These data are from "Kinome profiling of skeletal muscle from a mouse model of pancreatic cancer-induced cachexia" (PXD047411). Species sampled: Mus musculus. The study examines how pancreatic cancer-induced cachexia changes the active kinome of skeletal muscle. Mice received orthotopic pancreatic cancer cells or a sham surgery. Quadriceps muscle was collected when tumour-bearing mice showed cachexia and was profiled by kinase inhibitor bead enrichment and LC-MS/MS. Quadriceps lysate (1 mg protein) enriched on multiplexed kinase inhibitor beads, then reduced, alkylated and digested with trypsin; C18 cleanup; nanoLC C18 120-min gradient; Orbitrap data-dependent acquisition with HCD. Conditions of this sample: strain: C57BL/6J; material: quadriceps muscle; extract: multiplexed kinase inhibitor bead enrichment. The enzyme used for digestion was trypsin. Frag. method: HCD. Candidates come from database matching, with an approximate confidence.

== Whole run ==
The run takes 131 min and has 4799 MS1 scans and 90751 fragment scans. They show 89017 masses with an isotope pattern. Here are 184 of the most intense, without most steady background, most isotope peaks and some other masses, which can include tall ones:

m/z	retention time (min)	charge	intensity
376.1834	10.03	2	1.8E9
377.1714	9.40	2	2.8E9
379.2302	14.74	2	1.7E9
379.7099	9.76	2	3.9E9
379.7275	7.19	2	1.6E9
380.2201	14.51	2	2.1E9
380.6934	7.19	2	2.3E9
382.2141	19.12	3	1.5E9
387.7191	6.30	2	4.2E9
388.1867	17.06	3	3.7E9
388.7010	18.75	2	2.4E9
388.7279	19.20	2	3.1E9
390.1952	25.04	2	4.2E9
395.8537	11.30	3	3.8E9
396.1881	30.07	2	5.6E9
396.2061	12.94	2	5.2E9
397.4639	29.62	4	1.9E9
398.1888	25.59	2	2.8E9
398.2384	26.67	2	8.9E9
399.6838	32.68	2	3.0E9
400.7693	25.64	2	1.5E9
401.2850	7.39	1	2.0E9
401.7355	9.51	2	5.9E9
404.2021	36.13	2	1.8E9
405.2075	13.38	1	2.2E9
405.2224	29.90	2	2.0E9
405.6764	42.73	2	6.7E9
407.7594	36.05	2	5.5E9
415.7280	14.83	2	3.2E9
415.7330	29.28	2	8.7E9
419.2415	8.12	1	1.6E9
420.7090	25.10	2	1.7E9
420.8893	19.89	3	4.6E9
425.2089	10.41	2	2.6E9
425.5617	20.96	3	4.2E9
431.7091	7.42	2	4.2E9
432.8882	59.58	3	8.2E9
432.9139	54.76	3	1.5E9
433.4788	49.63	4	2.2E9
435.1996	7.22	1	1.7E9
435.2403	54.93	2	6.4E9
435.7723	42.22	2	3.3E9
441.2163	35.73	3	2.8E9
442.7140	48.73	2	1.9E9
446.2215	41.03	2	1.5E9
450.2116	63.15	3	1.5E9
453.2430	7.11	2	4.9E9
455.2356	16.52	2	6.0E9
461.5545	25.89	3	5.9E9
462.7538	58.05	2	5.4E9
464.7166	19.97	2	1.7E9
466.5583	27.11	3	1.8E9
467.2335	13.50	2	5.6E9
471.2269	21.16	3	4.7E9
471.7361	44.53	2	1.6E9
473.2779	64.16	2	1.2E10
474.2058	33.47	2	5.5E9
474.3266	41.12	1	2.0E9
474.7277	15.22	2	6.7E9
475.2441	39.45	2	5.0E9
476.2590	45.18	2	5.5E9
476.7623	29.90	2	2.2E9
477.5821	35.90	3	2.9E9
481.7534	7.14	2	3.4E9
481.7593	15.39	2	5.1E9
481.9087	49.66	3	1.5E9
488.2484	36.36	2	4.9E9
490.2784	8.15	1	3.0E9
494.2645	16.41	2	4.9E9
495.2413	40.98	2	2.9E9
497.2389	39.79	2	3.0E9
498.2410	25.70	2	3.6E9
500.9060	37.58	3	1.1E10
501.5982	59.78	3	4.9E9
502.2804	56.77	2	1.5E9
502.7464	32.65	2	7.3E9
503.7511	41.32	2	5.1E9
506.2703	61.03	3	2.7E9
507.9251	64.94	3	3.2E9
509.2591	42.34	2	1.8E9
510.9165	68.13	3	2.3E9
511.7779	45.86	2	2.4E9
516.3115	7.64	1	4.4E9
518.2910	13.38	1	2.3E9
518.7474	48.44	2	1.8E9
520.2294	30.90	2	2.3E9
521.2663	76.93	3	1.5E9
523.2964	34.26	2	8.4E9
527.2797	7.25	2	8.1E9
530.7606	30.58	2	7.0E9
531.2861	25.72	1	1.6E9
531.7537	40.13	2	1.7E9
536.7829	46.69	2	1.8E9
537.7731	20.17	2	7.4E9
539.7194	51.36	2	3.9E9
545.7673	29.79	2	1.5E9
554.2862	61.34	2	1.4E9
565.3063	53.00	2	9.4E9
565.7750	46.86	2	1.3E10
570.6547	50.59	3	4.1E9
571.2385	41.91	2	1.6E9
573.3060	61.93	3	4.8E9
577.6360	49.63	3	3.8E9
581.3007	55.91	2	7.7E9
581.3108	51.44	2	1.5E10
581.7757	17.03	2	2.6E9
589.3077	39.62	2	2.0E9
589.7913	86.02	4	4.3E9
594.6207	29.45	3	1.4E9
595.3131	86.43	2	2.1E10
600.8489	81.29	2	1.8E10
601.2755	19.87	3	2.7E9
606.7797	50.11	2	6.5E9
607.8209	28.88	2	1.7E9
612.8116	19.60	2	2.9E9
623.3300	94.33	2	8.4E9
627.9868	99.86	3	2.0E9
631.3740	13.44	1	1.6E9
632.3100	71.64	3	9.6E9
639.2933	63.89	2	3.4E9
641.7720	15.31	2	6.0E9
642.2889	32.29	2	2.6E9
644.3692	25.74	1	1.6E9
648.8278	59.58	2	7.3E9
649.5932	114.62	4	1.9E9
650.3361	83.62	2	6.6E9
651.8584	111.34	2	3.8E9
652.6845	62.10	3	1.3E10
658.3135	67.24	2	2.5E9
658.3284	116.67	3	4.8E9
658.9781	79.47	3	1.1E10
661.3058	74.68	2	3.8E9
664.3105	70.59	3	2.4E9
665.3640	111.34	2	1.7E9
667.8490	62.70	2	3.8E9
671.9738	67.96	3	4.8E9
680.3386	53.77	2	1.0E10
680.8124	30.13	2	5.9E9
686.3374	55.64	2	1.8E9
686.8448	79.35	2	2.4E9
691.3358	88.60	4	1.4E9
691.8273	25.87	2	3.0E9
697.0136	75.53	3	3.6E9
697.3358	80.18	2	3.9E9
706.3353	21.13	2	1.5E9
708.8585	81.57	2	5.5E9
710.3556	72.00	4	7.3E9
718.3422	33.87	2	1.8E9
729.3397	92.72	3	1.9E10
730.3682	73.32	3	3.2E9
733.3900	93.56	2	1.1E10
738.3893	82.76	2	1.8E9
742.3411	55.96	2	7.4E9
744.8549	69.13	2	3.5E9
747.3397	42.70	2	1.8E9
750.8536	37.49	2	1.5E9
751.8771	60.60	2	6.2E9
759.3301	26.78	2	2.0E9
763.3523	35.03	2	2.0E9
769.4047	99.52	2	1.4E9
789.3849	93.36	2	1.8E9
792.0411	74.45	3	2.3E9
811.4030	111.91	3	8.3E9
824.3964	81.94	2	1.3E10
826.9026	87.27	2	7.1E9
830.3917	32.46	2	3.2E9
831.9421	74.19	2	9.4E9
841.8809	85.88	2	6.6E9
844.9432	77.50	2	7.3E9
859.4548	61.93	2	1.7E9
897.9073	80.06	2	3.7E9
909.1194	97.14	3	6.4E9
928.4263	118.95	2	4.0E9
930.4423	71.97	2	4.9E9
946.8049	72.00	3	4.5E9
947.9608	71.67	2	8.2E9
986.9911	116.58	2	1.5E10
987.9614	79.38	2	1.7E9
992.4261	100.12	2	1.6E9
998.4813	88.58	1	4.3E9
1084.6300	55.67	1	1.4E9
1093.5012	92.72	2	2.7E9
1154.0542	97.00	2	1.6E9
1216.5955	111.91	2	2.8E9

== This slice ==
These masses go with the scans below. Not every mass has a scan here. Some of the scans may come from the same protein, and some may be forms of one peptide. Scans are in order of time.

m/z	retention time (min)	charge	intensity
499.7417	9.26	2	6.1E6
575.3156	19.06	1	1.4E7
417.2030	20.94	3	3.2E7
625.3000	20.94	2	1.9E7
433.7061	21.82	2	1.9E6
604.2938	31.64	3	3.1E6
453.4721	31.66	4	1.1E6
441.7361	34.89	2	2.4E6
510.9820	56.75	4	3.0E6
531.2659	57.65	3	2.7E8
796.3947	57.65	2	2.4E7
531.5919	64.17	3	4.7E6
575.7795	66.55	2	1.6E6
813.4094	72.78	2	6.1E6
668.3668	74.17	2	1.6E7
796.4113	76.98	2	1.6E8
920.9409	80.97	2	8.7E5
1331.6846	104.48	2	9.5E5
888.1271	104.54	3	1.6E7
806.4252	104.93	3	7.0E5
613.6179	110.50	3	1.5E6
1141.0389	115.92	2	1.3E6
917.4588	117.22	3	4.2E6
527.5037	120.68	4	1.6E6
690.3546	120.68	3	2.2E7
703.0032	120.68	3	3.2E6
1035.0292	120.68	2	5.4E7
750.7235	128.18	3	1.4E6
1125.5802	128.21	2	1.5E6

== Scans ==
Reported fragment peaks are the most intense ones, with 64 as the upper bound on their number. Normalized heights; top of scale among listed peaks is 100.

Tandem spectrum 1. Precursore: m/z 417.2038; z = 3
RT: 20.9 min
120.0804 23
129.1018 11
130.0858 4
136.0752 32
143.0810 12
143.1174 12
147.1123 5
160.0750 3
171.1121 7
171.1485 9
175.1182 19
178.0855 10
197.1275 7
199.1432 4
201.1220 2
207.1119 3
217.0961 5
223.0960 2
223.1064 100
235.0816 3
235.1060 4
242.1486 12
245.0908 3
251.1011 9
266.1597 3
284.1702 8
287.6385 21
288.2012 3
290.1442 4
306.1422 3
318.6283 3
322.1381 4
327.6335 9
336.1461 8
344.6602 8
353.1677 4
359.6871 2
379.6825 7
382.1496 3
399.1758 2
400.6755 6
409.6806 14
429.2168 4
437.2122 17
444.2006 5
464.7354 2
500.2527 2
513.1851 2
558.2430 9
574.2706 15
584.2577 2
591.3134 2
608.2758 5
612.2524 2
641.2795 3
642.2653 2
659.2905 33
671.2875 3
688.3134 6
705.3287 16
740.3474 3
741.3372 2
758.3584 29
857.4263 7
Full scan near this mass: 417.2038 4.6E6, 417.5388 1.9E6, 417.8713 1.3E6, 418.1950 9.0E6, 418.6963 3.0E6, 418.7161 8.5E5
Best candidate: SYAAVVTNC(+57.02)HK
Probability correct: 0.99
Not ruled out: nothing close
Source protein: Titin (Ttn, A2ASS6)
Annotation: 223.1064 is a2 | 659.2905 is y5 | 136.0752 is Imm-Y | 758.3584 is y6 | 143.0810 is int AA | 143.1174 is int AV-CO | 242.1486 is int AAV | 129.1018 is y1-H2O | 251.1011 is b2 | 171.1485 is int VV-CO | 558.2430 is y4 | 284.1702 is y2 | 857.4263 is y7 | 171.1121 is int AV | 379.6825 is y6 2+ | 147.1123 is y1 | 444.2006 is y3 | 235.1060 is int YA | 322.1381 is b3 | 429.2168 is y7 2+ | 130.0858 is y1-NH3 | 199.1432 is int VV | 740.3474 is y6-H2O | 266.1597 is y2-H2O | 207.1119 is int YA-CO | 641.2795 is y5-H2O | 306.1422 is int YAA | 201.1220 is int VT | 741.3372 is y6-NH3 | 464.7354 is y8 2+ | 591.3134 is b6 | 500.2527 is y9 2+ | 513.1851 is int TNC(+57.02)H | 642.2653 is y5-NH3

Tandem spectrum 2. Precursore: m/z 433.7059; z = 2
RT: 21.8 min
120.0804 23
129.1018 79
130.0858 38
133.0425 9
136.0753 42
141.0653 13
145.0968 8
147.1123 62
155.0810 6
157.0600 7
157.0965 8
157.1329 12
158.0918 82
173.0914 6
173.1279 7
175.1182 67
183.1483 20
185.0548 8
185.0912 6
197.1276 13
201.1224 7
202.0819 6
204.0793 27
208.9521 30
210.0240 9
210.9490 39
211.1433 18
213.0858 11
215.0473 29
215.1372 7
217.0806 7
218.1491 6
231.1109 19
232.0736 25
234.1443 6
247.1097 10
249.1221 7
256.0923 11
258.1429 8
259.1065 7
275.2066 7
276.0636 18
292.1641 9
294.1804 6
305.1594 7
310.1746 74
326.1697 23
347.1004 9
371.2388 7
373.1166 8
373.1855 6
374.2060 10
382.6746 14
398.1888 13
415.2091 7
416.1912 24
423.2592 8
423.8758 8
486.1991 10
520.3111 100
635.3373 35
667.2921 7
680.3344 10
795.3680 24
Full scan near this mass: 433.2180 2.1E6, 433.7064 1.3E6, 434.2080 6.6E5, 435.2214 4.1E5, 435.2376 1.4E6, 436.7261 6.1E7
Best candidate: AC(+57.02)DPIYK
Probability correct: 0.99
Not ruled out: nothing close
Source protein: Titin (Ttn, A2ASS6)
Annotation: 520.3111 is y4 | 129.1018 is y1-H2O | 310.1746 is y2 | 147.1123 is y1 | 136.0753 is Imm-Y | 130.0858 is y1-NH3 | 635.3373 is y5 | 204.0793 is a2 | 232.0736 is b2 | 795.3680 is y6 | 326.1697 is int DPI | 398.1888 is y6 2+ | 374.2060 is int PIY | 486.1991 is int C(+57.02)DPI | 347.1004 is b3 | 292.1641 is y2-H2O | 133.0425 is Imm-C(cam) | 373.1166 is int C(+57.02)DP | 423.2592 is y3

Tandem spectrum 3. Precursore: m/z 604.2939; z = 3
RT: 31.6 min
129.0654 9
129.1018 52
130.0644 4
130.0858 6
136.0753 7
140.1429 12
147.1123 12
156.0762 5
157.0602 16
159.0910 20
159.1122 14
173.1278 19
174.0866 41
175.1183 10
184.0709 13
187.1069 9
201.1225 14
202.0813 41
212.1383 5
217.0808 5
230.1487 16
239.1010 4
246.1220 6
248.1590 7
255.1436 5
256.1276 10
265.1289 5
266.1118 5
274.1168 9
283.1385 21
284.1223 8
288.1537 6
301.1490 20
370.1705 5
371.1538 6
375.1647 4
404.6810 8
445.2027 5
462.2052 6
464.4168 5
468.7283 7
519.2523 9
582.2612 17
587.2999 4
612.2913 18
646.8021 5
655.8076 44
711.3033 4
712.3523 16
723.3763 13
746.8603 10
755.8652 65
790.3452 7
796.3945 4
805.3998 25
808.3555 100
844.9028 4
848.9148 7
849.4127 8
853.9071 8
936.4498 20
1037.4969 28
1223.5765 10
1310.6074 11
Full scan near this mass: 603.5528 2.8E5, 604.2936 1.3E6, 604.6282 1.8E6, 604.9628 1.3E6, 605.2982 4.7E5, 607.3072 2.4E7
Best candidate: NSVSLSWTKPEHDGGS(-18.01)K
Probability correct: 0.45
Not ruled out: NSVSLSWTKPEHD(-18.01)GGSK - 0.40
Source protein: Titin (Ttn, A2ASS6)
Annotation (first sequence): 808.3555 is y8 | 755.8652 is y14 2+ | 129.1018 is y1-H2O | 655.8076 is y12 2+ | 174.0866 is a2 | 202.0813 is b2 | 1037.4969 is y10 | 805.3998 is y15 2+ | 283.1385 is b3-H2O | 936.4498 is y9 | 301.1490 is b3 | 159.0910 is Imm-W | 173.1278 is int SL-CO | 612.2913 is y11 2+ | 582.2612 is y6 | 230.1487 is int TK | 712.3523 is y13 2+ | 159.1122 is int SV-CO | 201.1225 is int SL | 184.0709 is b2-H2O | 147.1123 is y1 | 1310.6074 is y12 | 746.8603 is y14-H2O 2+ | 1223.5765 is y11 | 256.1276 is y3-NH3 | 519.2523 is y10 2+ | 274.1168 is int SW | 187.1069 is int SV | 849.4127 is y16 2+ iso1 | 404.6810 is y8 2+ | 284.1223 is b3-NH3 | 790.3452 is y8-H2O | 848.9148 is y16 2+ | 468.7283 is y9 2+ | 288.1537 is int SLS | 130.0858 is y1-NH3 | 371.1538 is b4-NH3 | 246.1220 is int SW-CO | 646.8021 is y12-H2O 2+ | 255.1436 is y3-H2O | 445.2027 is y5 | 212.1383 is int TK-H2O | 370.1705 is b4-H2O | 796.3945 is y15-H2O 2+ | 375.1647 is int SWT | 711.3033 is y7

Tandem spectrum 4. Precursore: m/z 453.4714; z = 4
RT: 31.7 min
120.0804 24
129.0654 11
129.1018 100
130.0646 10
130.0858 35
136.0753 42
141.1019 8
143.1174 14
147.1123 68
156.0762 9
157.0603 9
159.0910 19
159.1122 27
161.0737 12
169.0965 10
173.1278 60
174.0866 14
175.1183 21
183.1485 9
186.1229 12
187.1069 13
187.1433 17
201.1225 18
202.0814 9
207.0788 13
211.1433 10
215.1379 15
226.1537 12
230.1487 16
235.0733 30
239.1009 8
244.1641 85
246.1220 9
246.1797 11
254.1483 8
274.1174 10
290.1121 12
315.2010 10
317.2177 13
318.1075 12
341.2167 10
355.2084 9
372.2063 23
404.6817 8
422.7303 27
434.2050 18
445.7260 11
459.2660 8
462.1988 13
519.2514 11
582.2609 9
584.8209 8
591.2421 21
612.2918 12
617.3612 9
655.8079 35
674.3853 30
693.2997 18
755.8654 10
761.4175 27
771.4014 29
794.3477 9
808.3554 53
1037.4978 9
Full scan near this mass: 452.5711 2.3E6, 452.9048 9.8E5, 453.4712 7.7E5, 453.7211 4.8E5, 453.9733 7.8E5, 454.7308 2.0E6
Best candidate: NSVSLSWTKPEHD(-18.01)GGSK
Probability correct: 0.55
Not ruled out: NSVSLSWTKPEHDGGS(-18.01)K - 0.25
Source protein: Titin (Ttn, A2ASS6), if the peptide is right
Annotation (first sequence): 129.1018 is y1-H2O | 147.1123 is y1 | 808.3554 is y8 | 655.8079 is y12 2+ | 130.0858 is y1-NH3 | 159.0910 is Imm-W | 693.2997 is y7-H2O | 174.0866 is a2 | 612.2918 is y11 2+ | 519.2514 is y10 2+ | 755.8654 is y14 2+ | 1037.4978 is y10 | 582.2609 is y6 | 202.0814 is b2 | 404.6817 is y8 2+

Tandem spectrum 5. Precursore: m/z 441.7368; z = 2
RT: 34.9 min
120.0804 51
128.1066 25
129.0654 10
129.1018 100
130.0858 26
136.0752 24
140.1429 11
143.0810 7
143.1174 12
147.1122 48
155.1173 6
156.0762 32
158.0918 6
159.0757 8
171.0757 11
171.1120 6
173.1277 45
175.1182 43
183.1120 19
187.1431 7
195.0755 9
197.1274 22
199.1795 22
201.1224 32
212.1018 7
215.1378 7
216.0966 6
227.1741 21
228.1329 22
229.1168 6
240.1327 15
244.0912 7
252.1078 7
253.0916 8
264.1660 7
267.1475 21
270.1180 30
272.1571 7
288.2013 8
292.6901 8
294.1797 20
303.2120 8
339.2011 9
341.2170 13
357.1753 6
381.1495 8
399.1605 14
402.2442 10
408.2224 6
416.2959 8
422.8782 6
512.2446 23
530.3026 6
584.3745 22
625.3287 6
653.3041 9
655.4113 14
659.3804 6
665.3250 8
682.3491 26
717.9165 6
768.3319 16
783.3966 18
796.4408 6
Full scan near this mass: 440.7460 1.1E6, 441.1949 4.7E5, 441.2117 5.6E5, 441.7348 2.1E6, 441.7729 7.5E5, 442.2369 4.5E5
Best candidate: VTGLLENH
Probability correct: 0.99
Not ruled out: nothing close
Source protein: Titin (Ttn, A2ASS6)
Annotation: 173.1277 is a2 | 201.1224 is b2 | 156.0762 is y1 | 270.1180 is y2 | 682.3491 is y6 | 512.2446 is y4 | 183.1120 is b2-H2O | 783.3966 is y7 | 240.1327 is b3-H2O | 399.1605 is y3 | 381.1495 is y3-H2O | 253.0916 is y2-NH3 | 665.3250 is y6-NH3 | 252.1078 is y2-H2O | 272.1571 is int TGL | 357.1753 is int LEN | 625.3287 is y5

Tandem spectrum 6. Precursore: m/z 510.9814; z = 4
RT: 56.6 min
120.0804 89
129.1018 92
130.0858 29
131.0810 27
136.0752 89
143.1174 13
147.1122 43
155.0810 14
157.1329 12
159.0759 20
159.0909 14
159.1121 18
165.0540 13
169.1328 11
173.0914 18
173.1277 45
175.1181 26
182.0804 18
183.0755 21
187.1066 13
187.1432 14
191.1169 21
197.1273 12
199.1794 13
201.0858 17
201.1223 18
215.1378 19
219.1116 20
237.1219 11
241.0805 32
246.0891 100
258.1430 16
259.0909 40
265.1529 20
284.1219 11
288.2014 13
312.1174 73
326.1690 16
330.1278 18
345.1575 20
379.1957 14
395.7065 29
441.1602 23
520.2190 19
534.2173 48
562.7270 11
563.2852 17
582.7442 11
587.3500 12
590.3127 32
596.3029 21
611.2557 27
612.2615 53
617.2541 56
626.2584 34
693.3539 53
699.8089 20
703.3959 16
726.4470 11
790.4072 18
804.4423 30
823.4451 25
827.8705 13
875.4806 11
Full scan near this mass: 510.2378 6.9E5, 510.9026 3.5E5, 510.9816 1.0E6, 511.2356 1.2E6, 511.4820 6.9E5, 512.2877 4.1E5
Best candidate: VSAENAAGLSEPSPPSAYQK, carrying a calcium ion in place of two protons (+37.947 Da) at an undetermined site
Probability correct: 0.40
Not ruled out: nothing close
Source protein: Titin (Ttn, A2ASS6), if the peptide is right
Annotation: 129.1018 is y1-H2O | 136.0752 is Imm-Y | 693.3539 is y6 | 147.1122 is y1 | 395.7065 is y7 2+ | 130.0858 is y1-NH3 | 596.3029 is y5 | 699.8089 is y13 2+ | 790.4072 is y7 | 159.1121 is a2 | 258.1430 is b3 | 379.1957 is int PSPP | 187.1066 is b2 | 827.8705 is y16 2+ | 562.7270 is y10-NH3 2+

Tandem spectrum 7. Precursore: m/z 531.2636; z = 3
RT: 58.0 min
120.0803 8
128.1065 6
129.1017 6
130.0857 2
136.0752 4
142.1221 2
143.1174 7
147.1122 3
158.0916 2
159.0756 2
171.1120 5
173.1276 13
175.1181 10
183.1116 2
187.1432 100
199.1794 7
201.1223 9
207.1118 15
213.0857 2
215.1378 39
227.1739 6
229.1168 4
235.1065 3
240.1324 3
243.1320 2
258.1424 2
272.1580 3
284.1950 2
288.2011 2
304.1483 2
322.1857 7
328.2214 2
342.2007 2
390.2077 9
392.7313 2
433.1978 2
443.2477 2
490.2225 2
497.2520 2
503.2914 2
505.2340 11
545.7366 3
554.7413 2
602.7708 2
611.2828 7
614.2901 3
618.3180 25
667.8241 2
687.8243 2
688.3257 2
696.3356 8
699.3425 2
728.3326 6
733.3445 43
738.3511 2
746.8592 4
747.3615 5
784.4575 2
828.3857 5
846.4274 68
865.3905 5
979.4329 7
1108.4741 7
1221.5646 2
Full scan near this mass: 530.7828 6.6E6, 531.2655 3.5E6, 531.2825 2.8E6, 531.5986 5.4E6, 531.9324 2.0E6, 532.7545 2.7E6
Compared with scan 5, this peptide measures about 709.31 Da heavier. Recurring here: scan 5's b2. Moved by the same mass: that scan's y1 to 865.3905 (y6 here), y2 to 979.4329 (y7 here), y3 to 1108.4741 (y8 here), y4 to 1221.5646 (y9 here).
Best candidate: VTGLLENHNYEFR
Probability correct: 0.99
Not ruled out: nothing close
Source protein: Titin (Ttn, A2ASS6)
Annotation: 173.1276 is a2 | 175.1181 is y1 | 201.1223 is b2 | 120.0803 is Imm-F | 696.3356 is y11 2+ | 322.1857 is y2 | 979.4329 is y7 | 611.2828 is y9 2+ | 1108.4741 is y8 | 728.3326 is y5 | 865.3905 is y6 | 747.3615 is y12 2+ iso1 | 746.8592 is y12 2+ | 136.0752 is Imm-Y | 272.1580 is int TGL | 614.2901 is y4 | 545.7366 is y8-H2O 2+ | 240.1324 is b3-H2O | 183.1116 is b2-H2O | 433.1978 is y6 2+ | 667.8241 is y10 2+ | 688.3257 is y11-NH3 2+ iso1 | 738.3511 is y12-NH3 2+ | 554.7413 is y8 2+ | 258.1424 is b3 | 687.8243 is y11-NH3 2+ | 1221.5646 is y9 | 490.2225 is y7 2+ | 284.1950 is int GLL | 602.7708 is y9-NH3 2+ | 158.0916 is y1-NH3
Likely co-fragmented peptide: TLLDIDNTR, 2+, precursor 530.78. Ions: 215.1378 is b2 | 328.2214 is b3 | 390.2077 is y3 | 443.2477 is b4 | 505.2340 is y4 | 618.3180 is y5 | 733.3445 is y6 | 846.4274 is y7

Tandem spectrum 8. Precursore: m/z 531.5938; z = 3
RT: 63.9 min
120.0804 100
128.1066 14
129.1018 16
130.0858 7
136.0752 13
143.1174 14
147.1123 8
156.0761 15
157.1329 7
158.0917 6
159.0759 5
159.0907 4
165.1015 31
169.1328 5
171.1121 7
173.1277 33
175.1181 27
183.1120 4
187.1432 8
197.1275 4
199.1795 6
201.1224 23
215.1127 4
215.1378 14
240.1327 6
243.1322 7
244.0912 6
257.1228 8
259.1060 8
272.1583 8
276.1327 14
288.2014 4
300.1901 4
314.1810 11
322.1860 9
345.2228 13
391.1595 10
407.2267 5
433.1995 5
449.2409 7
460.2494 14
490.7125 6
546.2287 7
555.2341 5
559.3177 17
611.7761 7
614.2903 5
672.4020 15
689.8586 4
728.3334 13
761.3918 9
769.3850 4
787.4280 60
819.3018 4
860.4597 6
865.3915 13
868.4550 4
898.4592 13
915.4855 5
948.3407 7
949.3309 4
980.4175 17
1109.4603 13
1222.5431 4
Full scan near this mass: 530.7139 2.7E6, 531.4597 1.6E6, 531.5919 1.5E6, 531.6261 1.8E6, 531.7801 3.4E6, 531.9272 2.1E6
Compared with scan 7, this peptide measures about 0.99 Da heavier. The peaks in common include scan 7's b2, y1, y2, y4, y5, y6 and y6 2+. Shifted by that mass, divided by the ion's charge: that scan's y7 to 980.4175, y7 2+ to 490.7125, y8 to 1109.4603, y8 2+ to 555.2341, y9 to 1222.5431.
Best candidate: VTGLLEN(+0.98)HNYEFR
Probability correct: 0.99
Not ruled out: nothing close
Source protein: Titin (Ttn, A2ASS6)
Annotation: 120.0804 is Imm-F | 173.1277 is a2 | 175.1181 is y1 | 201.1224 is b2 | 980.4175 is y7 | 215.1378 is int LE-CO | 143.1174 is int GL-CO | 1109.4603 is y8 | 136.0752 is Imm-Y | 865.3915 is y6 | 728.3334 is y5 | 322.1860 is y2 | 272.1583 is int TGL | 546.2287 is y8-H2O 2+ | 611.7761 is y9 2+ | 171.1121 is int GL | 243.1322 is int LE | 490.7125 is y7 2+ | 240.1327 is b3-H2O | 158.0917 is y1-NH3 | 433.1995 is y6 2+ | 555.2341 is y8 2+ | 159.0759 is int TG | 614.2903 is y4 | 183.1120 is b2-H2O | 1222.5431 is y9

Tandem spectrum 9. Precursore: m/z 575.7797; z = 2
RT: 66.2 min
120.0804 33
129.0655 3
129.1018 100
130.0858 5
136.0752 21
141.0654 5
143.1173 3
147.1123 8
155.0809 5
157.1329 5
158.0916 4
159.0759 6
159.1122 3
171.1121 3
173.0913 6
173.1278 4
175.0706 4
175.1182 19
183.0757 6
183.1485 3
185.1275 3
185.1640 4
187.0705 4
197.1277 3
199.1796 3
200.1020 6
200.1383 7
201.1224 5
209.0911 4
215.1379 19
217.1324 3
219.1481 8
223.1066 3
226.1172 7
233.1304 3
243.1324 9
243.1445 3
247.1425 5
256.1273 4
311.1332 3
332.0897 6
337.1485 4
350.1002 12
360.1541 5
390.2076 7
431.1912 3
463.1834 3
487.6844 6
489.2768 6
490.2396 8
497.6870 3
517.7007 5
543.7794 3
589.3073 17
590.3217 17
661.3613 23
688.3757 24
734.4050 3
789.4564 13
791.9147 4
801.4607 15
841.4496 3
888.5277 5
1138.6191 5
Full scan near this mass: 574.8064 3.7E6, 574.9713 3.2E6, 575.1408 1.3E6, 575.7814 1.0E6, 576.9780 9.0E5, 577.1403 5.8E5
Best candidate: DSM(+15.99)IVVWER
Probability correct: 0.99
Not ruled out: nothing close
Source protein: Titin (Ttn, A2ASS6)
Annotation: 688.3757 is y5 | 175.1182 is y1 | 589.3073 is y4 | 801.4607 is y6 | 350.1002 is b3 | 490.2396 is y3 | 332.0897 is b3-H2O | 175.0706 is a2 | 158.0916 is y1-NH3 | 543.7794 is prec-CH4SO 2+ | 463.1834 is b4

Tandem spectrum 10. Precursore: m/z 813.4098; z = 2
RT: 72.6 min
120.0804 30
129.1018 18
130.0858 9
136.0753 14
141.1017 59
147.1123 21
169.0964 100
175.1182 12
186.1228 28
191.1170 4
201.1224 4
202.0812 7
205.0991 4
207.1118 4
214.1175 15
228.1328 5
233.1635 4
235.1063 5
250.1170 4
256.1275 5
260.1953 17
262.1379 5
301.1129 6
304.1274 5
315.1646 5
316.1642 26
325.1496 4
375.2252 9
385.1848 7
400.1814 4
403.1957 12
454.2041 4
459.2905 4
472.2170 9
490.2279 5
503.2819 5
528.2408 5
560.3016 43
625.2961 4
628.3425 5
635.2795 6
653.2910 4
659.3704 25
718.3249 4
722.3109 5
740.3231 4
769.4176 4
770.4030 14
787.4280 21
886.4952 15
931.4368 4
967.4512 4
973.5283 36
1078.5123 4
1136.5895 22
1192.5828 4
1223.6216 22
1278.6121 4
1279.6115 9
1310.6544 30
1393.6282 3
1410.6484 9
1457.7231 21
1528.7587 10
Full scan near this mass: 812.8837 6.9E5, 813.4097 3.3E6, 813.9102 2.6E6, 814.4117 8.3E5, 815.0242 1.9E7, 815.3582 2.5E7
Best candidate: PAFSSYSVQVGQDLK
Probability correct: 0.99
Not ruled out: nothing close
Source protein: Titin (Ttn, A2ASS6)
Annotation: 169.0964 is b2 | 141.1017 is a2 | 560.3016 is y5 | 973.5283 is y9 | 1310.6544 is y12 | 120.0804 is Imm-F | 316.1642 is b3 | 659.3704 is y6 | 1136.5895 is y10 | 1223.6216 is y11 | 147.1123 is y1 | 1457.7231 is y13 | 787.4280 is y7 | 129.1018 is y1-H2O | 260.1953 is y2 | 886.4952 is y8 | 136.0753 is Imm-Y | 770.4030 is y7-NH3 | 403.1957 is b4 | 1528.7587 is y14 | 375.2252 is y3 | 130.0858 is y1-NH3 | 472.2170 is b5-H2O | 385.1848 is b4-H2O | 635.2795 is b6-H2O | 301.1129 is int GQD | 503.2819 is y4 | 228.1328 is int VQ | 315.1646 is int SVQ | 235.1063 is int FS | 722.3109 is b7-H2O | 490.2279 is b5 | 400.1814 is int VGQD | 967.4512 is b9 | 653.2910 is b6 | 769.4176 is y7-H2O | 740.3231 is b7 | 207.1118 is int FS-CO | 625.2961 is a6

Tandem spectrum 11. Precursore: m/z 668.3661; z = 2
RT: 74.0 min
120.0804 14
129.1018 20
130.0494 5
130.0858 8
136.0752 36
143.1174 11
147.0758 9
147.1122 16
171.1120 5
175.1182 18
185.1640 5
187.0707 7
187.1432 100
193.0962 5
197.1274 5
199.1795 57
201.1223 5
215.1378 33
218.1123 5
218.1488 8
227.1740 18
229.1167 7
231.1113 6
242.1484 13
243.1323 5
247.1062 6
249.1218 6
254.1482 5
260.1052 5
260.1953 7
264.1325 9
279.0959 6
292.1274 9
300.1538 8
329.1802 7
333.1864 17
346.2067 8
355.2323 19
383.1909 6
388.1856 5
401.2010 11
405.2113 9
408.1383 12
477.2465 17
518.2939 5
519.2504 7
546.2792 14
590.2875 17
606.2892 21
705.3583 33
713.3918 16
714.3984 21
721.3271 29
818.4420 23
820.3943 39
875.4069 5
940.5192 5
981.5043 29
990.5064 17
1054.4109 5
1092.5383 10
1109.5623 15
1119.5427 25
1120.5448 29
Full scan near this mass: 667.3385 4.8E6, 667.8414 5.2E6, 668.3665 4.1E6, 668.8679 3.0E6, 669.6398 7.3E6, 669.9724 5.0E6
Best candidate: IIQYIVEMQAK
Probability correct: 0.99
Not ruled out: nothing close
Source protein: Titin (Ttn, A2ASS6)
Annotation: 199.1795 is a2 | 136.0752 is Imm-Y | 705.3583 is y6 | 981.5043 is y8 | 818.4420 is y7 | 606.2892 is y5 | 129.1018 is y1-H2O | 355.2323 is b3 | 227.1740 is b2 | 477.2465 is y4 | 147.1122 is y1 | 1109.5623 is y9 | 546.2792 is y9-H2O 2+ | 1092.5383 is y9-NH3 | 405.2113 is int IQY | 130.0858 is y1-NH3 | 346.2067 is y3 | 218.1488 is y2 | 329.1802 is y3-NH3 | 518.2939 is b4 | 201.1223 is y2-NH3
Likely co-fragmented peptide: TIEGIVMAADSAR, 2+, precursor 667.34. Ions: 175.1182 is y1 | 215.1378 is b2 | 333.1864 is y3 | 401.2010 is b4 | 519.2504 is y5 | 590.2875 is y6 | 721.3271 is y7 | 820.3943 is y8 | 1119.5427 is y11

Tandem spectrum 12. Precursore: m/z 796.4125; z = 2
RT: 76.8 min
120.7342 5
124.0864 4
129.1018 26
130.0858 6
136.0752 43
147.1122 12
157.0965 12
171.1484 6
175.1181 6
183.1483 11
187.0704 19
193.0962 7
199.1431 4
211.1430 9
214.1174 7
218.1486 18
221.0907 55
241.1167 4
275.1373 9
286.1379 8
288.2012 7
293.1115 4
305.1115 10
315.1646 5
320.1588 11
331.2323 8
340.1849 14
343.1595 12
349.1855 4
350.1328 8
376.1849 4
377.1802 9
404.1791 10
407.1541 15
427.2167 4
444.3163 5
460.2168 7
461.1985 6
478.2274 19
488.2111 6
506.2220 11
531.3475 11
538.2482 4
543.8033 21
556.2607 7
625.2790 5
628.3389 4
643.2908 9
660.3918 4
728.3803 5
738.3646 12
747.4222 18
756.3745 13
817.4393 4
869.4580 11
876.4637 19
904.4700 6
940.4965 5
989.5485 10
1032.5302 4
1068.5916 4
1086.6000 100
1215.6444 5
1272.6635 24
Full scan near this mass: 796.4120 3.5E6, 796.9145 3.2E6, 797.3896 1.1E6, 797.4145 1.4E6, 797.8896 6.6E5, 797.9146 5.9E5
Best candidate: YGVGEPLESESLIAK
Probability correct: 0.99
Not ruled out: nothing close
Source protein: Titin (Ttn, A2ASS6)
Annotation: 1086.6000 is y10 | 221.0907 is b2 | 136.0752 is Imm-Y | 129.1018 is y1-H2O | 1272.6635 is y12 | 543.8033 is y10 2+ | 187.0704 is int GE | 478.2274 is a5 | 876.4637 is y8 | 218.1486 is y2 | 747.4222 is y7 | 340.1849 is int EPL | 147.1122 is y1 | 343.1595 is int GVGE | 157.0965 is int GV | 183.1483 is int PL-CO | 506.2220 is b5 | 320.1588 is b3 | 531.3475 is y5 | 989.5485 is y9 | 377.1802 is b4 | 211.1430 is int PL | 643.2908 is int PLESES | 286.1379 is int VGE | 331.2323 is y3 | 193.0962 is a2 | 214.1174 is int GVG | 556.2607 is int PLESE | 130.0858 is y1-NH3 | 488.2111 is b5-H2O | 1215.6444 is y11 | 444.3163 is y4 | 660.3918 is y6 | 349.1855 is a4 | 427.2167 is int PLES | 1068.5916 is y10-H2O

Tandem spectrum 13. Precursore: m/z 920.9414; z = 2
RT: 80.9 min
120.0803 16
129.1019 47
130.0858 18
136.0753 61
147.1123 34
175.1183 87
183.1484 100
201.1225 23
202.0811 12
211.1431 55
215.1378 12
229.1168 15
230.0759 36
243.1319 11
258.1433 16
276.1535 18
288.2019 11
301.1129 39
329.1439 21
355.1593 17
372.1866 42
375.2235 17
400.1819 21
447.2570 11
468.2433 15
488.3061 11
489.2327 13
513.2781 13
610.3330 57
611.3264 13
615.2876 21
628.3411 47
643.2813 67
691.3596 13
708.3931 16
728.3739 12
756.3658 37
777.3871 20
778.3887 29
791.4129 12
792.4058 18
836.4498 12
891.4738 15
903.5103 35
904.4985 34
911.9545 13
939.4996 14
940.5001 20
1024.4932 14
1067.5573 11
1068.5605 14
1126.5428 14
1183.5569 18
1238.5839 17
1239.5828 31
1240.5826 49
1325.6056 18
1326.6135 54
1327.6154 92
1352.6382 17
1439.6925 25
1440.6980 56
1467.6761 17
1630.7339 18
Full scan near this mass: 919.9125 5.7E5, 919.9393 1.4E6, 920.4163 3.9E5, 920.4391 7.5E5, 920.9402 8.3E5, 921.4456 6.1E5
Best candidate: PIYDGGC(+57.02)EIQGYIVEK
Probability correct: 0.99
Not ruled out: nothing close
Source protein: Titin (Ttn, A2ASS6)
Annotation: 183.1484 is a2 | 136.0753 is Imm-Y | 211.1431 is b2 | 129.1019 is y1-H2O | 230.0759 is int DGG | 147.1123 is y1 | 276.1535 is y2 | 130.0858 is y1-NH3 | 1630.7339 is y14 | 1467.6761 is y13 | 375.2235 is y3 | 1352.6382 is y12 | 708.3931 is y6 | 258.1433 is y2-H2O | 691.3596 is y6-NH3 | 489.2327 is b4 | 836.4498 is y7 | 488.3061 is y4

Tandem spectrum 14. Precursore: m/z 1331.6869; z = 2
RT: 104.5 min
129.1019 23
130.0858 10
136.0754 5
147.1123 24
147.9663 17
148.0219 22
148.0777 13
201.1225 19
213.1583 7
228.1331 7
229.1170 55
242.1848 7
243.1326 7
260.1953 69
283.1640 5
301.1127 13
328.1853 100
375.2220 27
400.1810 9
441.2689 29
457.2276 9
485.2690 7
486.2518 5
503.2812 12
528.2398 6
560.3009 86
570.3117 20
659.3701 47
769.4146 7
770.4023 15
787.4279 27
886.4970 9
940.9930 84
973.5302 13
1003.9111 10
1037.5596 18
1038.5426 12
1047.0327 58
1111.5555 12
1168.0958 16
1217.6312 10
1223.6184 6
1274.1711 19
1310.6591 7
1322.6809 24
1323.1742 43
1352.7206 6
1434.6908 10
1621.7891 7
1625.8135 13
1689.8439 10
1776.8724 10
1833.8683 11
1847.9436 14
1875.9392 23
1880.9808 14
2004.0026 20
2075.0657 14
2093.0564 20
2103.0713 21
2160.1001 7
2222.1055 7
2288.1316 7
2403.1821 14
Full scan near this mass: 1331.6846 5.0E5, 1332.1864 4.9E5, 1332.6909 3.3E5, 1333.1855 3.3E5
Against scan 10, this peptide measures about 1036.55 Da heavier. Shared peaks include that scan's y4, y5, y6, y7, y8, y9, y11 and y12. Shifted by that mass: that scan's b3 to 1352.7206 (b12 here), b6 to 1689.8439 (b15 here), b7 to 1776.8724 (b16 here), b9 to 2004.0026 (b18 here).
Best candidate: DLVIEPDVRPAFSSYSVQVGQDLK
Probability correct: 0.99
Not ruled out: nothing close
Source protein: Titin (Ttn, A2ASS6)
Annotation: 328.1853 is b3 | 560.3009 is y5 | 940.9930 is y17 2+ | 260.1953 is y2 | 1047.0327 is y19 2+ | 229.1170 is b2 | 659.3701 is y6 | 1323.1742 is prec-NH3 2+ | 441.2689 is b4 | 375.2220 is y3 | 787.4279 is y7 | 147.1123 is y1 | 1322.6809 is prec-H2O 2+ | 1875.9392 is b17 | 129.1019 is y1-H2O | 2103.0713 is b19 | 570.3117 is b5 | 2004.0026 is b18 | 2093.0564 is y19 | 1274.1711 is y23 2+ | 201.1225 is a2 | 1037.5596 is b9 | 1168.0958 is y21 2+ | 770.4023 is y7-NH3 | 1880.9808 is y17 | 2403.1821 is b22 | 1847.9436 is a17 | 2075.0657 is y19-H2O | 1625.8135 is y15 | 301.1127 is int GQD | 973.5302 is y9 | 1111.5555 is y20 2+ | 503.2812 is y4 | 130.0858 is y1-NH3 | 1689.8439 is b15 | 1776.8724 is b16 | 1217.6312 is y22 2+ | 400.1810 is int VGQD | 886.4970 is y8 | 1310.6591 is y12 | 242.1848 is y2-H2O | 2222.1055 is y20 | 228.1331 is int VQ | 243.1326 is int IE | 769.4146 is y7-H2O | 2288.1316 is b21 | 213.1583 is int LV | 485.2690 is y4-H2O | 2160.1001 is b20 | 1352.7206 is b12 | 1223.6184 is y11 | 136.0754 is Imm-Y | 486.2518 is y4-NH3

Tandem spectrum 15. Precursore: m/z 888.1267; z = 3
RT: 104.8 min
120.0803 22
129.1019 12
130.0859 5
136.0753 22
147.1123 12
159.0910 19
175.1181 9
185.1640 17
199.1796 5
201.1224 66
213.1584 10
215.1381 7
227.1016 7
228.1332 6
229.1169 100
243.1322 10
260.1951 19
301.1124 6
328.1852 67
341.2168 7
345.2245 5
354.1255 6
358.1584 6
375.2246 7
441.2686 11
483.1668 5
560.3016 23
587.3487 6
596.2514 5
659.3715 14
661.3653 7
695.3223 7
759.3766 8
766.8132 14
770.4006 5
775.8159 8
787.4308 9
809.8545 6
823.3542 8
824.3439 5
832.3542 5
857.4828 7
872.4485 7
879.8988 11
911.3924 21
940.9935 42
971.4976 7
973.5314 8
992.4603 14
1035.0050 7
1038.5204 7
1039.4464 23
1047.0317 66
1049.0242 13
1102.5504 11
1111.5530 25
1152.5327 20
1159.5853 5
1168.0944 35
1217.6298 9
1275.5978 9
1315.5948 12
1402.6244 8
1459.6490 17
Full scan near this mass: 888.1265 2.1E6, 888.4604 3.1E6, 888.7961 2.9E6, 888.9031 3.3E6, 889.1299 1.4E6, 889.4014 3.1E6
Same neutral mass as scan 14, at another charge and at about the same time. Recurring here: that scan's y6, y7, y9, y17 2+, y19 2+, y20 2+, y21 2+ and y22 2+.
Best candidate: DLVIEPDVRPAFSSYSVQVGQDLK
Probability correct: 0.99
Not ruled out: nothing close
Source protein: Titin (Ttn, A2ASS6)
Annotation: 229.1169 is b2 | 328.1852 is b3 | 201.1224 is a2 | 1047.0317 is y19 2+ | 940.9935 is y17 2+ | 1168.0944 is y21 2+ | 1111.5530 is y20 2+ | 560.3016 is y5 | 136.0753 is Imm-Y | 120.0803 is Imm-F | 260.1951 is y2 | 185.1640 is int LV-CO | 659.3715 is y6 | 129.1019 is y1-H2O | 147.1123 is y1 | 1102.5504 is y20-H2O 2+ | 441.2686 is b4 | 213.1584 is int LV | 243.1322 is int IE | 787.4308 is y7 | 1217.6298 is y22 2+ | 973.5314 is y9 | 375.2246 is y3 | 215.1381 is int IE-CO | 1038.5204 is y19-NH3 2+ | 227.1016 is int EP | 228.1332 is int VQ | 301.1124 is int GQD | 770.4006 is y7-NH3 | 1159.5853 is y21-NH3 2+ | 130.0859 is y1-NH3

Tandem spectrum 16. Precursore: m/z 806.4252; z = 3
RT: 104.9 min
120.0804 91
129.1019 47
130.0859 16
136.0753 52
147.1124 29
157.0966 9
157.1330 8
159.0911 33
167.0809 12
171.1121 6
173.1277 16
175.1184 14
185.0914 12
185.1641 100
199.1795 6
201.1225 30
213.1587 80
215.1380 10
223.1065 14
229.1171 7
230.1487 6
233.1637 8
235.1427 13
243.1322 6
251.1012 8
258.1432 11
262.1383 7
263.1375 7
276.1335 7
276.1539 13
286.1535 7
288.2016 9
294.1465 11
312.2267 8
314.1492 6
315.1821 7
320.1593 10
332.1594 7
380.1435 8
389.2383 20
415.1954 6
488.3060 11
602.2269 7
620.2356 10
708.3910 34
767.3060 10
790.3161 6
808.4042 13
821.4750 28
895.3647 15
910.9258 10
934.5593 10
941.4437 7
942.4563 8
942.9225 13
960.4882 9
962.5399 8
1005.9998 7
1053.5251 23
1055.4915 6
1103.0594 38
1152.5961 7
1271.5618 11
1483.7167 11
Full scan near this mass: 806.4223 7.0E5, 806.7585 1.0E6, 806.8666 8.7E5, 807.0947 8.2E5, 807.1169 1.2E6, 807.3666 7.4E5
Best candidate: IVVWERPASDGGSEILGYVLEK
Probability correct: 0.99
Not ruled out: nothing close
Source protein: Titin (Ttn, A2ASS6)
Annotation: 185.1641 is a2 | 213.1587 is b2 | 136.0753 is Imm-Y | 129.1019 is y1-H2O | 1103.0594 is y20 2+ | 708.3910 is y6 | 159.0911 is Imm-W | 147.1124 is y1 | 821.4750 is y7 | 1053.5251 is y19 2+ | 389.2383 is y3 | 130.0859 is y1-NH3 | 276.1539 is y2 | 235.1427 is int YV-CO | 1483.7167 is b14 | 258.1432 is y2-H2O | 488.3060 is y4 | 215.1380 is int EI-CO | 934.5593 is y8 | 320.1593 is int GYV | 960.4882 is y18 2+ | 312.2267 is b3 | 1152.5961 is y21 2+ | 286.1535 is int VW | 263.1375 is int YV | 415.1954 is int VWE | 243.1322 is int EI | 171.1121 is int LG

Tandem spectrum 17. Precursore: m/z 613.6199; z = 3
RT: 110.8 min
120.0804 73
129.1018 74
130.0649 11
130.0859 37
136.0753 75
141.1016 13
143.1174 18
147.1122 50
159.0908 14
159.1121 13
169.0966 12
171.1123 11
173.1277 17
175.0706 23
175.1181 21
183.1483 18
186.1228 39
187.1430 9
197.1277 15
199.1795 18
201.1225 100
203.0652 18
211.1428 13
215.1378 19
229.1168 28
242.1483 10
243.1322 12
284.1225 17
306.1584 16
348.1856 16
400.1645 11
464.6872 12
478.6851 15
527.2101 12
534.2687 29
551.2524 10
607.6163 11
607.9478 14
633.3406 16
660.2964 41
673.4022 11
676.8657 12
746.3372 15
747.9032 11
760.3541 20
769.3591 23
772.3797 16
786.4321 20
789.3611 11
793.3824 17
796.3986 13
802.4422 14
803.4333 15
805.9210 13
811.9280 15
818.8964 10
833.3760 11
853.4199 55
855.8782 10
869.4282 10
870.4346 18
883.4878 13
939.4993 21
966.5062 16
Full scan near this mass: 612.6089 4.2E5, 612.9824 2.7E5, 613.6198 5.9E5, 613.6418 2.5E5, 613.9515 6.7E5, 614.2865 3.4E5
Best candidate: DSVSITWEPPLLDGGSK + a potassium ion in place of a proton (+37.956 Da) (site open)
Probability correct: 0.40
Not ruled out: nothing close
Source protein: Titin (Ttn, A2ASS6), if the peptide is right
Annotation: 129.1018 is y1-H2O | 147.1122 is y1 | 660.2964 is y12-H2O 2+ | 130.0859 is y1-NH3 | 769.3591 is y14 2+ | 175.0706 is a2 | 786.4321 is y8 | 760.3541 is y14-H2O 2+ | 203.0652 is b2 | 284.1225 is b3-H2O | 348.1856 is y4 | 607.9478 is prec-NH3 3+ | 159.0908 is Imm-W | 883.4878 is y9 | 607.6163 is prec-H2O 3+ | 818.8964 is y15 2+

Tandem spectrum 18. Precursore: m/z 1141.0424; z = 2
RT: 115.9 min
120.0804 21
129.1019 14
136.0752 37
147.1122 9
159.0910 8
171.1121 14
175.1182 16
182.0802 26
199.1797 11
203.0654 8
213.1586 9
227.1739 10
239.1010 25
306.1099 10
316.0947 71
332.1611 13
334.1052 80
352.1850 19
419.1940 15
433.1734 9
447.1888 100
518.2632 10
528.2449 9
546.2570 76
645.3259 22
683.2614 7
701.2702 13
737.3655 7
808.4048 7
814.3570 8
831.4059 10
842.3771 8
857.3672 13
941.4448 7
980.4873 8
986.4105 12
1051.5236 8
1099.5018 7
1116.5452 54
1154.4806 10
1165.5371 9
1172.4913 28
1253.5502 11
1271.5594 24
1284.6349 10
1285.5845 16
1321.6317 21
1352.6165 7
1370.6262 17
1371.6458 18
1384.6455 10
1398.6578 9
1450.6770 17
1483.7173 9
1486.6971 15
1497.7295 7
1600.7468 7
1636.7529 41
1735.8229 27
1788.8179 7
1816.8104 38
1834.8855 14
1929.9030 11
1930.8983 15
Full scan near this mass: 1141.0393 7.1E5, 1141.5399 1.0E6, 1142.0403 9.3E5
Best candidate: DSMIVVWERPASDGGSEILGY
Probability correct: 0.99
Not ruled out: nothing close
Source protein: Titin (Ttn, A2ASS6)
Annotation: 447.1888 is b4 | 334.1052 is b3 | 546.2570 is b5 | 316.0947 is b3-H2O | 1116.5452 is b9 | 1636.7529 is y15 | 1816.8104 is b17 | 136.0752 is Imm-Y | 1735.8229 is y16 | 182.0802 is y1 | 239.1010 is y2 | 645.3259 is b6 | 1321.6317 is y13 | 352.1850 is y3 | 1450.6770 is y14 | 1930.8983 is b18 iso1 | 419.1940 is a4 | 1486.6971 is b13 | 1834.8855 is y17 | 171.1121 is int LG | 332.1611 is int SMI | 199.1797 is int IL-CO | 1929.9030 is b18 | 1284.6349 is b11 | 831.4059 is b7 | 227.1739 is int IL | 518.2632 is a5 | 306.1099 is a3 | 1165.5371 is y12 | 213.1586 is int IV | 528.2449 is b5-H2O | 203.0654 is b2 | 159.0910 is Imm-W | 1788.8179 is a17 | 1600.7468 is b15

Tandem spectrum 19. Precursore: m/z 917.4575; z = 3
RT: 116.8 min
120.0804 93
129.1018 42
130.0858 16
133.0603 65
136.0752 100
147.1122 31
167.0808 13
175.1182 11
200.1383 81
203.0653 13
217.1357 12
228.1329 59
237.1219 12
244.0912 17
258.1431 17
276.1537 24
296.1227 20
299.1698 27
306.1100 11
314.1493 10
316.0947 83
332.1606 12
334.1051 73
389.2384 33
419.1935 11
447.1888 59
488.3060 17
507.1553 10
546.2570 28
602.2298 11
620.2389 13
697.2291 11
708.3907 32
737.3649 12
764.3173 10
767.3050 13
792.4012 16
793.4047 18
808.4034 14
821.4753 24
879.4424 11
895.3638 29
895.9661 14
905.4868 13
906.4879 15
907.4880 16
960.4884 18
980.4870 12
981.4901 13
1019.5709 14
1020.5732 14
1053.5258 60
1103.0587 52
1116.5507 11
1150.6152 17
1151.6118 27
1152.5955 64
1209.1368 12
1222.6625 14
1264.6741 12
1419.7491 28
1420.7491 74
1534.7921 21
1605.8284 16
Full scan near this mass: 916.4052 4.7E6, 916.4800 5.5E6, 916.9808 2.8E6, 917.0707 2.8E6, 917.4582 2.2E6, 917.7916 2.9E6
Against scan 16, this peptide measures about 333.10 Da heavier. Recurring here: that scan's y3, y4, y6, y7, y18 2+, y19 2+, y20 2+ and y21 2+. Moved by the same mass: scan 16's b2 to 546.2570 (b5 here).
Best candidate: DSMIVVWERPASDGGSEILGYVLEK
Probability correct: 0.99
Not ruled out: nothing close
Source protein: Titin (Ttn, A2ASS6)
Annotation: 136.0752 is Imm-Y | 316.0947 is b3-H2O | 334.1051 is b3 | 1152.5955 is y21 2+ | 1053.5258 is y19 2+ | 447.1888 is b4 | 1103.0587 is y20 2+ | 129.1018 is y1-H2O | 389.2384 is y3 | 708.3907 is y6 | 147.1122 is y1 | 546.2570 is b5 | 821.4753 is y7 | 276.1537 is y2 | 960.4884 is y18 2+ | 258.1431 is y2-H2O | 488.3060 is y4 | 130.0858 is y1-NH3 | 895.9661 is y17 2+ | 203.0653 is b2 | 332.1606 is int SMI | 1264.6741 is y12 | 1209.1368 is y22 2+ | 419.1935 is a4 | 306.1100 is a3 | 1116.5507 is b9

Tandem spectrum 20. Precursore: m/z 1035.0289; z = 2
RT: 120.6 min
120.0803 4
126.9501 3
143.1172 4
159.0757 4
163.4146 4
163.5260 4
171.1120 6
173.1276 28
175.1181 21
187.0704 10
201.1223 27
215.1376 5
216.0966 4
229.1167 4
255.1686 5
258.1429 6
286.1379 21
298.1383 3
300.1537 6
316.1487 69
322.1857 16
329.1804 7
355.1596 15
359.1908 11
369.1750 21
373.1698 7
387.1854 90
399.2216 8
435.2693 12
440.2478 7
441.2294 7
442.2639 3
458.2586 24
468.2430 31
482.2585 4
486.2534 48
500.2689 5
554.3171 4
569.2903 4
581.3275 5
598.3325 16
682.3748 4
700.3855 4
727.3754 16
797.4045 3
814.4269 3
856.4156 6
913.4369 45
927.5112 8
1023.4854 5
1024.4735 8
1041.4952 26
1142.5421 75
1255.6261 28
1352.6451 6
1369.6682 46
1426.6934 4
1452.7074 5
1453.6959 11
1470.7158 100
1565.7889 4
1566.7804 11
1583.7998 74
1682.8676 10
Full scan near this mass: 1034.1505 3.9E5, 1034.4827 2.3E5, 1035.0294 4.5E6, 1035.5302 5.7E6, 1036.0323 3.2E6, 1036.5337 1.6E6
Best candidate: SLDAVITNLTQGEEYLFR
Probability correct: 0.99
Not ruled out: nothing close
Source protein: Titin (Ttn, A2ASS6)
Annotation: 1470.7158 is y12 | 387.1854 is b4 | 1142.5421 is y9 | 1583.7998 is y13 | 316.1487 is b3 | 486.2534 is b5 | 1369.6682 is y11 | 913.4369 is y7 | 468.2430 is b5-H2O | 1255.6261 is y10 | 173.1276 is a2 | 201.1223 is b2 | 1041.4952 is y8 | 458.2586 is a5 | 175.1181 is y1 | 286.1379 is int DAV | 369.1750 is b4-H2O | 598.3325 is y4 | 322.1857 is y2 | 727.3754 is y5 | 435.2693 is y3 | 359.1908 is a4 | 1566.7804 is y13-NH3 | 1682.8676 is y14 | 187.0704 is int DA | 399.2216 is int LDAV | 927.5112 is b9 | 1024.4735 is y8-NH3 | 329.1804 is int ITN | 300.1537 is int LDA | 1352.6451 is y11-NH3 | 171.1120 is int AV | 856.4156 is y6 | 581.3275 is b6-H2O | 215.1376 is int IT | 1023.4854 is y8-H2O | 1452.7074 is y12-H2O | 229.1167 is int LD | 700.3855 is b7 | 120.0803 is Imm-F | 143.1172 is int AV-CO | 216.0966 is int TN | 682.3748 is b7-H2O | 159.0757 is int DA-CO | 1565.7889 is y13-H2O | 442.2639 is int ITNL | 814.4269 is b8 | 797.4045 is b8-NH3 | 298.1383 is b3-H2O

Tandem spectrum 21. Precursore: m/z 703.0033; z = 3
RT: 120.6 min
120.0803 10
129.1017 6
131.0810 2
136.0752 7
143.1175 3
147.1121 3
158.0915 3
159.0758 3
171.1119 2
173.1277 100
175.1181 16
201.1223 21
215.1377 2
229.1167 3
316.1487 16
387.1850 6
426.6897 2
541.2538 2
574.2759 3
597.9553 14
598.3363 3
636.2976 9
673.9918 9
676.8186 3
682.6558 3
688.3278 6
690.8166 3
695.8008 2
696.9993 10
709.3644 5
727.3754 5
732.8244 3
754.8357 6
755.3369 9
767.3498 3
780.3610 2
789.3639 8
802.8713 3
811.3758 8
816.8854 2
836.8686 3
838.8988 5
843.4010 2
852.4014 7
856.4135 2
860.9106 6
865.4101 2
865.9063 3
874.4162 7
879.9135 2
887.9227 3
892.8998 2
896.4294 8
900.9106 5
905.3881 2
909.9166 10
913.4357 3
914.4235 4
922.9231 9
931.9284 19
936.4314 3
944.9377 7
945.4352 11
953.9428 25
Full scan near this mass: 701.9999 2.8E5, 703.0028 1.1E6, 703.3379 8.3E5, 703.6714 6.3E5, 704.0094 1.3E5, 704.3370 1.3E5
Best candidate: unidentified

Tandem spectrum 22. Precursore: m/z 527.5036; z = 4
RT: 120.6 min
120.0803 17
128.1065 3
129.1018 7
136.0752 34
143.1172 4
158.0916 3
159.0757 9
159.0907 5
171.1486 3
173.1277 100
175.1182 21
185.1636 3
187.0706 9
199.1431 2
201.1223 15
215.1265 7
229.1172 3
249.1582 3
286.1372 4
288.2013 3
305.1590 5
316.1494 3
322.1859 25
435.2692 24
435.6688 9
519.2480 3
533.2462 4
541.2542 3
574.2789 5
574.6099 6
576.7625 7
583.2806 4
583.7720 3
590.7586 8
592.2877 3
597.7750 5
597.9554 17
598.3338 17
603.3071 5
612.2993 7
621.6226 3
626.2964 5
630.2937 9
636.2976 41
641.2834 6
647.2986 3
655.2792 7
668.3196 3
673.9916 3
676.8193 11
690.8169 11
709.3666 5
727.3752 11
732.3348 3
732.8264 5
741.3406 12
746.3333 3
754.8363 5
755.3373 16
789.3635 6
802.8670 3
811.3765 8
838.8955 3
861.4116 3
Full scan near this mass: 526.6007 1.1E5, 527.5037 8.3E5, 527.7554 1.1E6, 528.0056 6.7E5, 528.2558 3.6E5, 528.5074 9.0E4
Compared with scan 20, the neutral mass is about 37.94 Da heavier. Shared peaks include that scan's b2, b3, y1, y2, y3, y4 and y5.
Best candidate: SLDAVITNLTQGEEYLFR + a calcium ion in place of two protons (+37.947 Da) (site open)
Probability correct: 0.90
Not ruled out: nothing close
Source protein: Titin (Ttn, A2ASS6)
Annotation: 173.1277 is a2 | 136.0752 is Imm-Y | 322.1859 is y2 | 435.2692 is y3 | 175.1182 is y1 | 598.3338 is y4 | 120.0803 is Imm-F | 201.1223 is b2 | 727.3752 is y5 | 159.0757 is int DA-CO | 187.0706 is int DA | 811.3765 is y13 2+ | 709.3666 is y5-H2O | 754.8363 is y12 2+ | 305.1590 is y2-NH3 | 286.1372 is int DAV | 158.0916 is y1-NH3 | 229.1172 is int LD | 316.1494 is b3 | 647.2986 is y10 2+ | 802.8670 is y13-NH3 2+

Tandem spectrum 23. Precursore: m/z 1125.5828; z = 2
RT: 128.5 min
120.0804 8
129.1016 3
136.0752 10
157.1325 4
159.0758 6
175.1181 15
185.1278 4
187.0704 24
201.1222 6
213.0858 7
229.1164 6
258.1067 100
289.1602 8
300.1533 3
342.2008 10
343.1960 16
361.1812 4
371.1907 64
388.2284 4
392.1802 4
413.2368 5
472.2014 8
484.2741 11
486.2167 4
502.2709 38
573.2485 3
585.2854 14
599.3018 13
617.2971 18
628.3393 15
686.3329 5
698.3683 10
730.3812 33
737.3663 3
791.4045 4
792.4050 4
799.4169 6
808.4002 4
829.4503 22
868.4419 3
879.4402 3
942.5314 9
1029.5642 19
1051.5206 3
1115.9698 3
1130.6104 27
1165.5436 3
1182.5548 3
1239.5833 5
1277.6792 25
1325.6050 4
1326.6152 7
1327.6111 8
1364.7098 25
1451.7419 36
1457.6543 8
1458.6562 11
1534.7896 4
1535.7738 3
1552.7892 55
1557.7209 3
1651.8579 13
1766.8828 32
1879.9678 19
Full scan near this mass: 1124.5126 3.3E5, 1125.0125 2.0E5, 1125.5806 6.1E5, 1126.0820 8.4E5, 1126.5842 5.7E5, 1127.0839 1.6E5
Best candidate: DAAIIDVTSSFTSLVLDNVNR
Probability correct: 0.99
Not ruled out: nothing close
Source protein: Titin (Ttn, A2ASS6)
Annotation: 258.1067 is b3 | 371.1907 is b4 | 1552.7892 is y14 | 502.2709 is y4 | 1451.7419 is y13 | 730.3812 is y6 | 1766.8828 is y16 | 1130.6104 is y10 | 1364.7098 is y12 | 1277.6792 is y11 | 187.0704 is b2 | 829.4503 is y7 | 1879.9678 is y17 | 1029.5642 is y9 | 617.2971 is y5 | 343.1960 is a4 | 175.1181 is y1 | 1651.8579 is y15 | 599.3018 is b6 | 484.2741 is b5 | 698.3683 is b7 | 342.2008 is int IID | 942.5314 is y8 | 120.0804 is Imm-F | 289.1602 is y2 | 201.1222 is int VT | 799.4169 is b8 | 159.0758 is a2 | 229.1164 is int ID | 413.2368 is int AIID | 388.2284 is y3 | 185.1278 is int AI | 1534.7896 is y14-H2O | 157.1325 is int AI-CO | 1535.7738 is y14-NH3 | 868.4419 is b9-H2O

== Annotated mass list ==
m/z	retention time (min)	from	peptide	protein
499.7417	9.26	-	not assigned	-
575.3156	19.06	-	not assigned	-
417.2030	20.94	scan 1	SYAAVVTNC(+57.02)HK	Ttn
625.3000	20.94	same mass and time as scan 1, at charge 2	SYAAVVTNC(+57.02)HK	Ttn
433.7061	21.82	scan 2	AC(+57.02)DPIYK	Ttn
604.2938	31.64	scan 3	NSVSLSWTKPEHDGGS(-18.01)K (site uncertain)	Ttn
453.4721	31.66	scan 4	NSVSLSWTKPEHD(-18.01)GGSK (uncertain)	Ttn, if the peptide is right
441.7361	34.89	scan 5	VTGLLENH	Ttn
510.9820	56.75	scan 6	VSAENAAGLSEPSPPSAYQK plus a calcium ion in place of two protons (+37.947 Da), site not determined (only a guess)	Ttn, if the peptide is right
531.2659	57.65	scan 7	VTGLLENHNYEFR	Ttn
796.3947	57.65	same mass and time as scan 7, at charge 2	VTGLLENHNYEFR	Ttn
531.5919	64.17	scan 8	VTGLLEN(+0.98)HNYEFR	Ttn
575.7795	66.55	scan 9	DSM(+15.99)IVVWER	Ttn
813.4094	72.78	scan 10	PAFSSYSVQVGQDLK	Ttn
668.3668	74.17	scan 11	IIQYIVEMQAK	Ttn
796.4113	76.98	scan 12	YGVGEPLESESLIAK	Ttn
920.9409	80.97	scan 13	PIYDGGC(+57.02)EIQGYIVEK	Ttn
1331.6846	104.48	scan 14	DLVIEPDVRPAFSSYSVQVGQDLK	Ttn
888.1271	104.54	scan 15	DLVIEPDVRPAFSSYSVQVGQDLK	Ttn
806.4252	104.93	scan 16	IVVWERPASDGGSEILGYVLEK	Ttn
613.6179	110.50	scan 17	DSVSITWEPPLLDGGSK and a potassium ion in place of a proton (+37.956 Da), position not fixed by the fragments (only a guess)	Ttn, if the peptide is right
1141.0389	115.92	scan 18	DSMIVVWERPASDGGSEILGY	Ttn
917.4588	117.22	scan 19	DSMIVVWERPASDGGSEILGYVLEK	Ttn
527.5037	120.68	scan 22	SLDAVITNLTQGEEYLFR with a calcium ion in place of two protons (+37.947 Da); the site is not settled	Ttn
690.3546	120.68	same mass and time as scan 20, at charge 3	SLDAVITNLTQGEEYLFR	Ttn
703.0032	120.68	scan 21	not assigned	-
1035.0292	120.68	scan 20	SLDAVITNLTQGEEYLFR	Ttn
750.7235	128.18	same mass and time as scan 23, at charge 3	DAAIIDVTSSFTSLVLDNVNR	Ttn
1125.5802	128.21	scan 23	DAAIIDVTSSFTSLVLDNVNR	Ttn

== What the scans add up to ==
- Scans 1, 2, 3, 5, 7, 8, 9, 10, 11, 12, 13, 14, 15, 16, 18, 19, 20, 22 and 23: 16 peptides of Titin (Ttn, A2ASS6). These scans cover residues 24506-24520, 24540-24564, 24587-24599, 24620-24626, 24650-24665, 24774-24794, 24868-24878, 24934-24961, 24974-24991 and 25014-25037 of its 35213 residues. Scans 4, 6 and 17 may belong here too.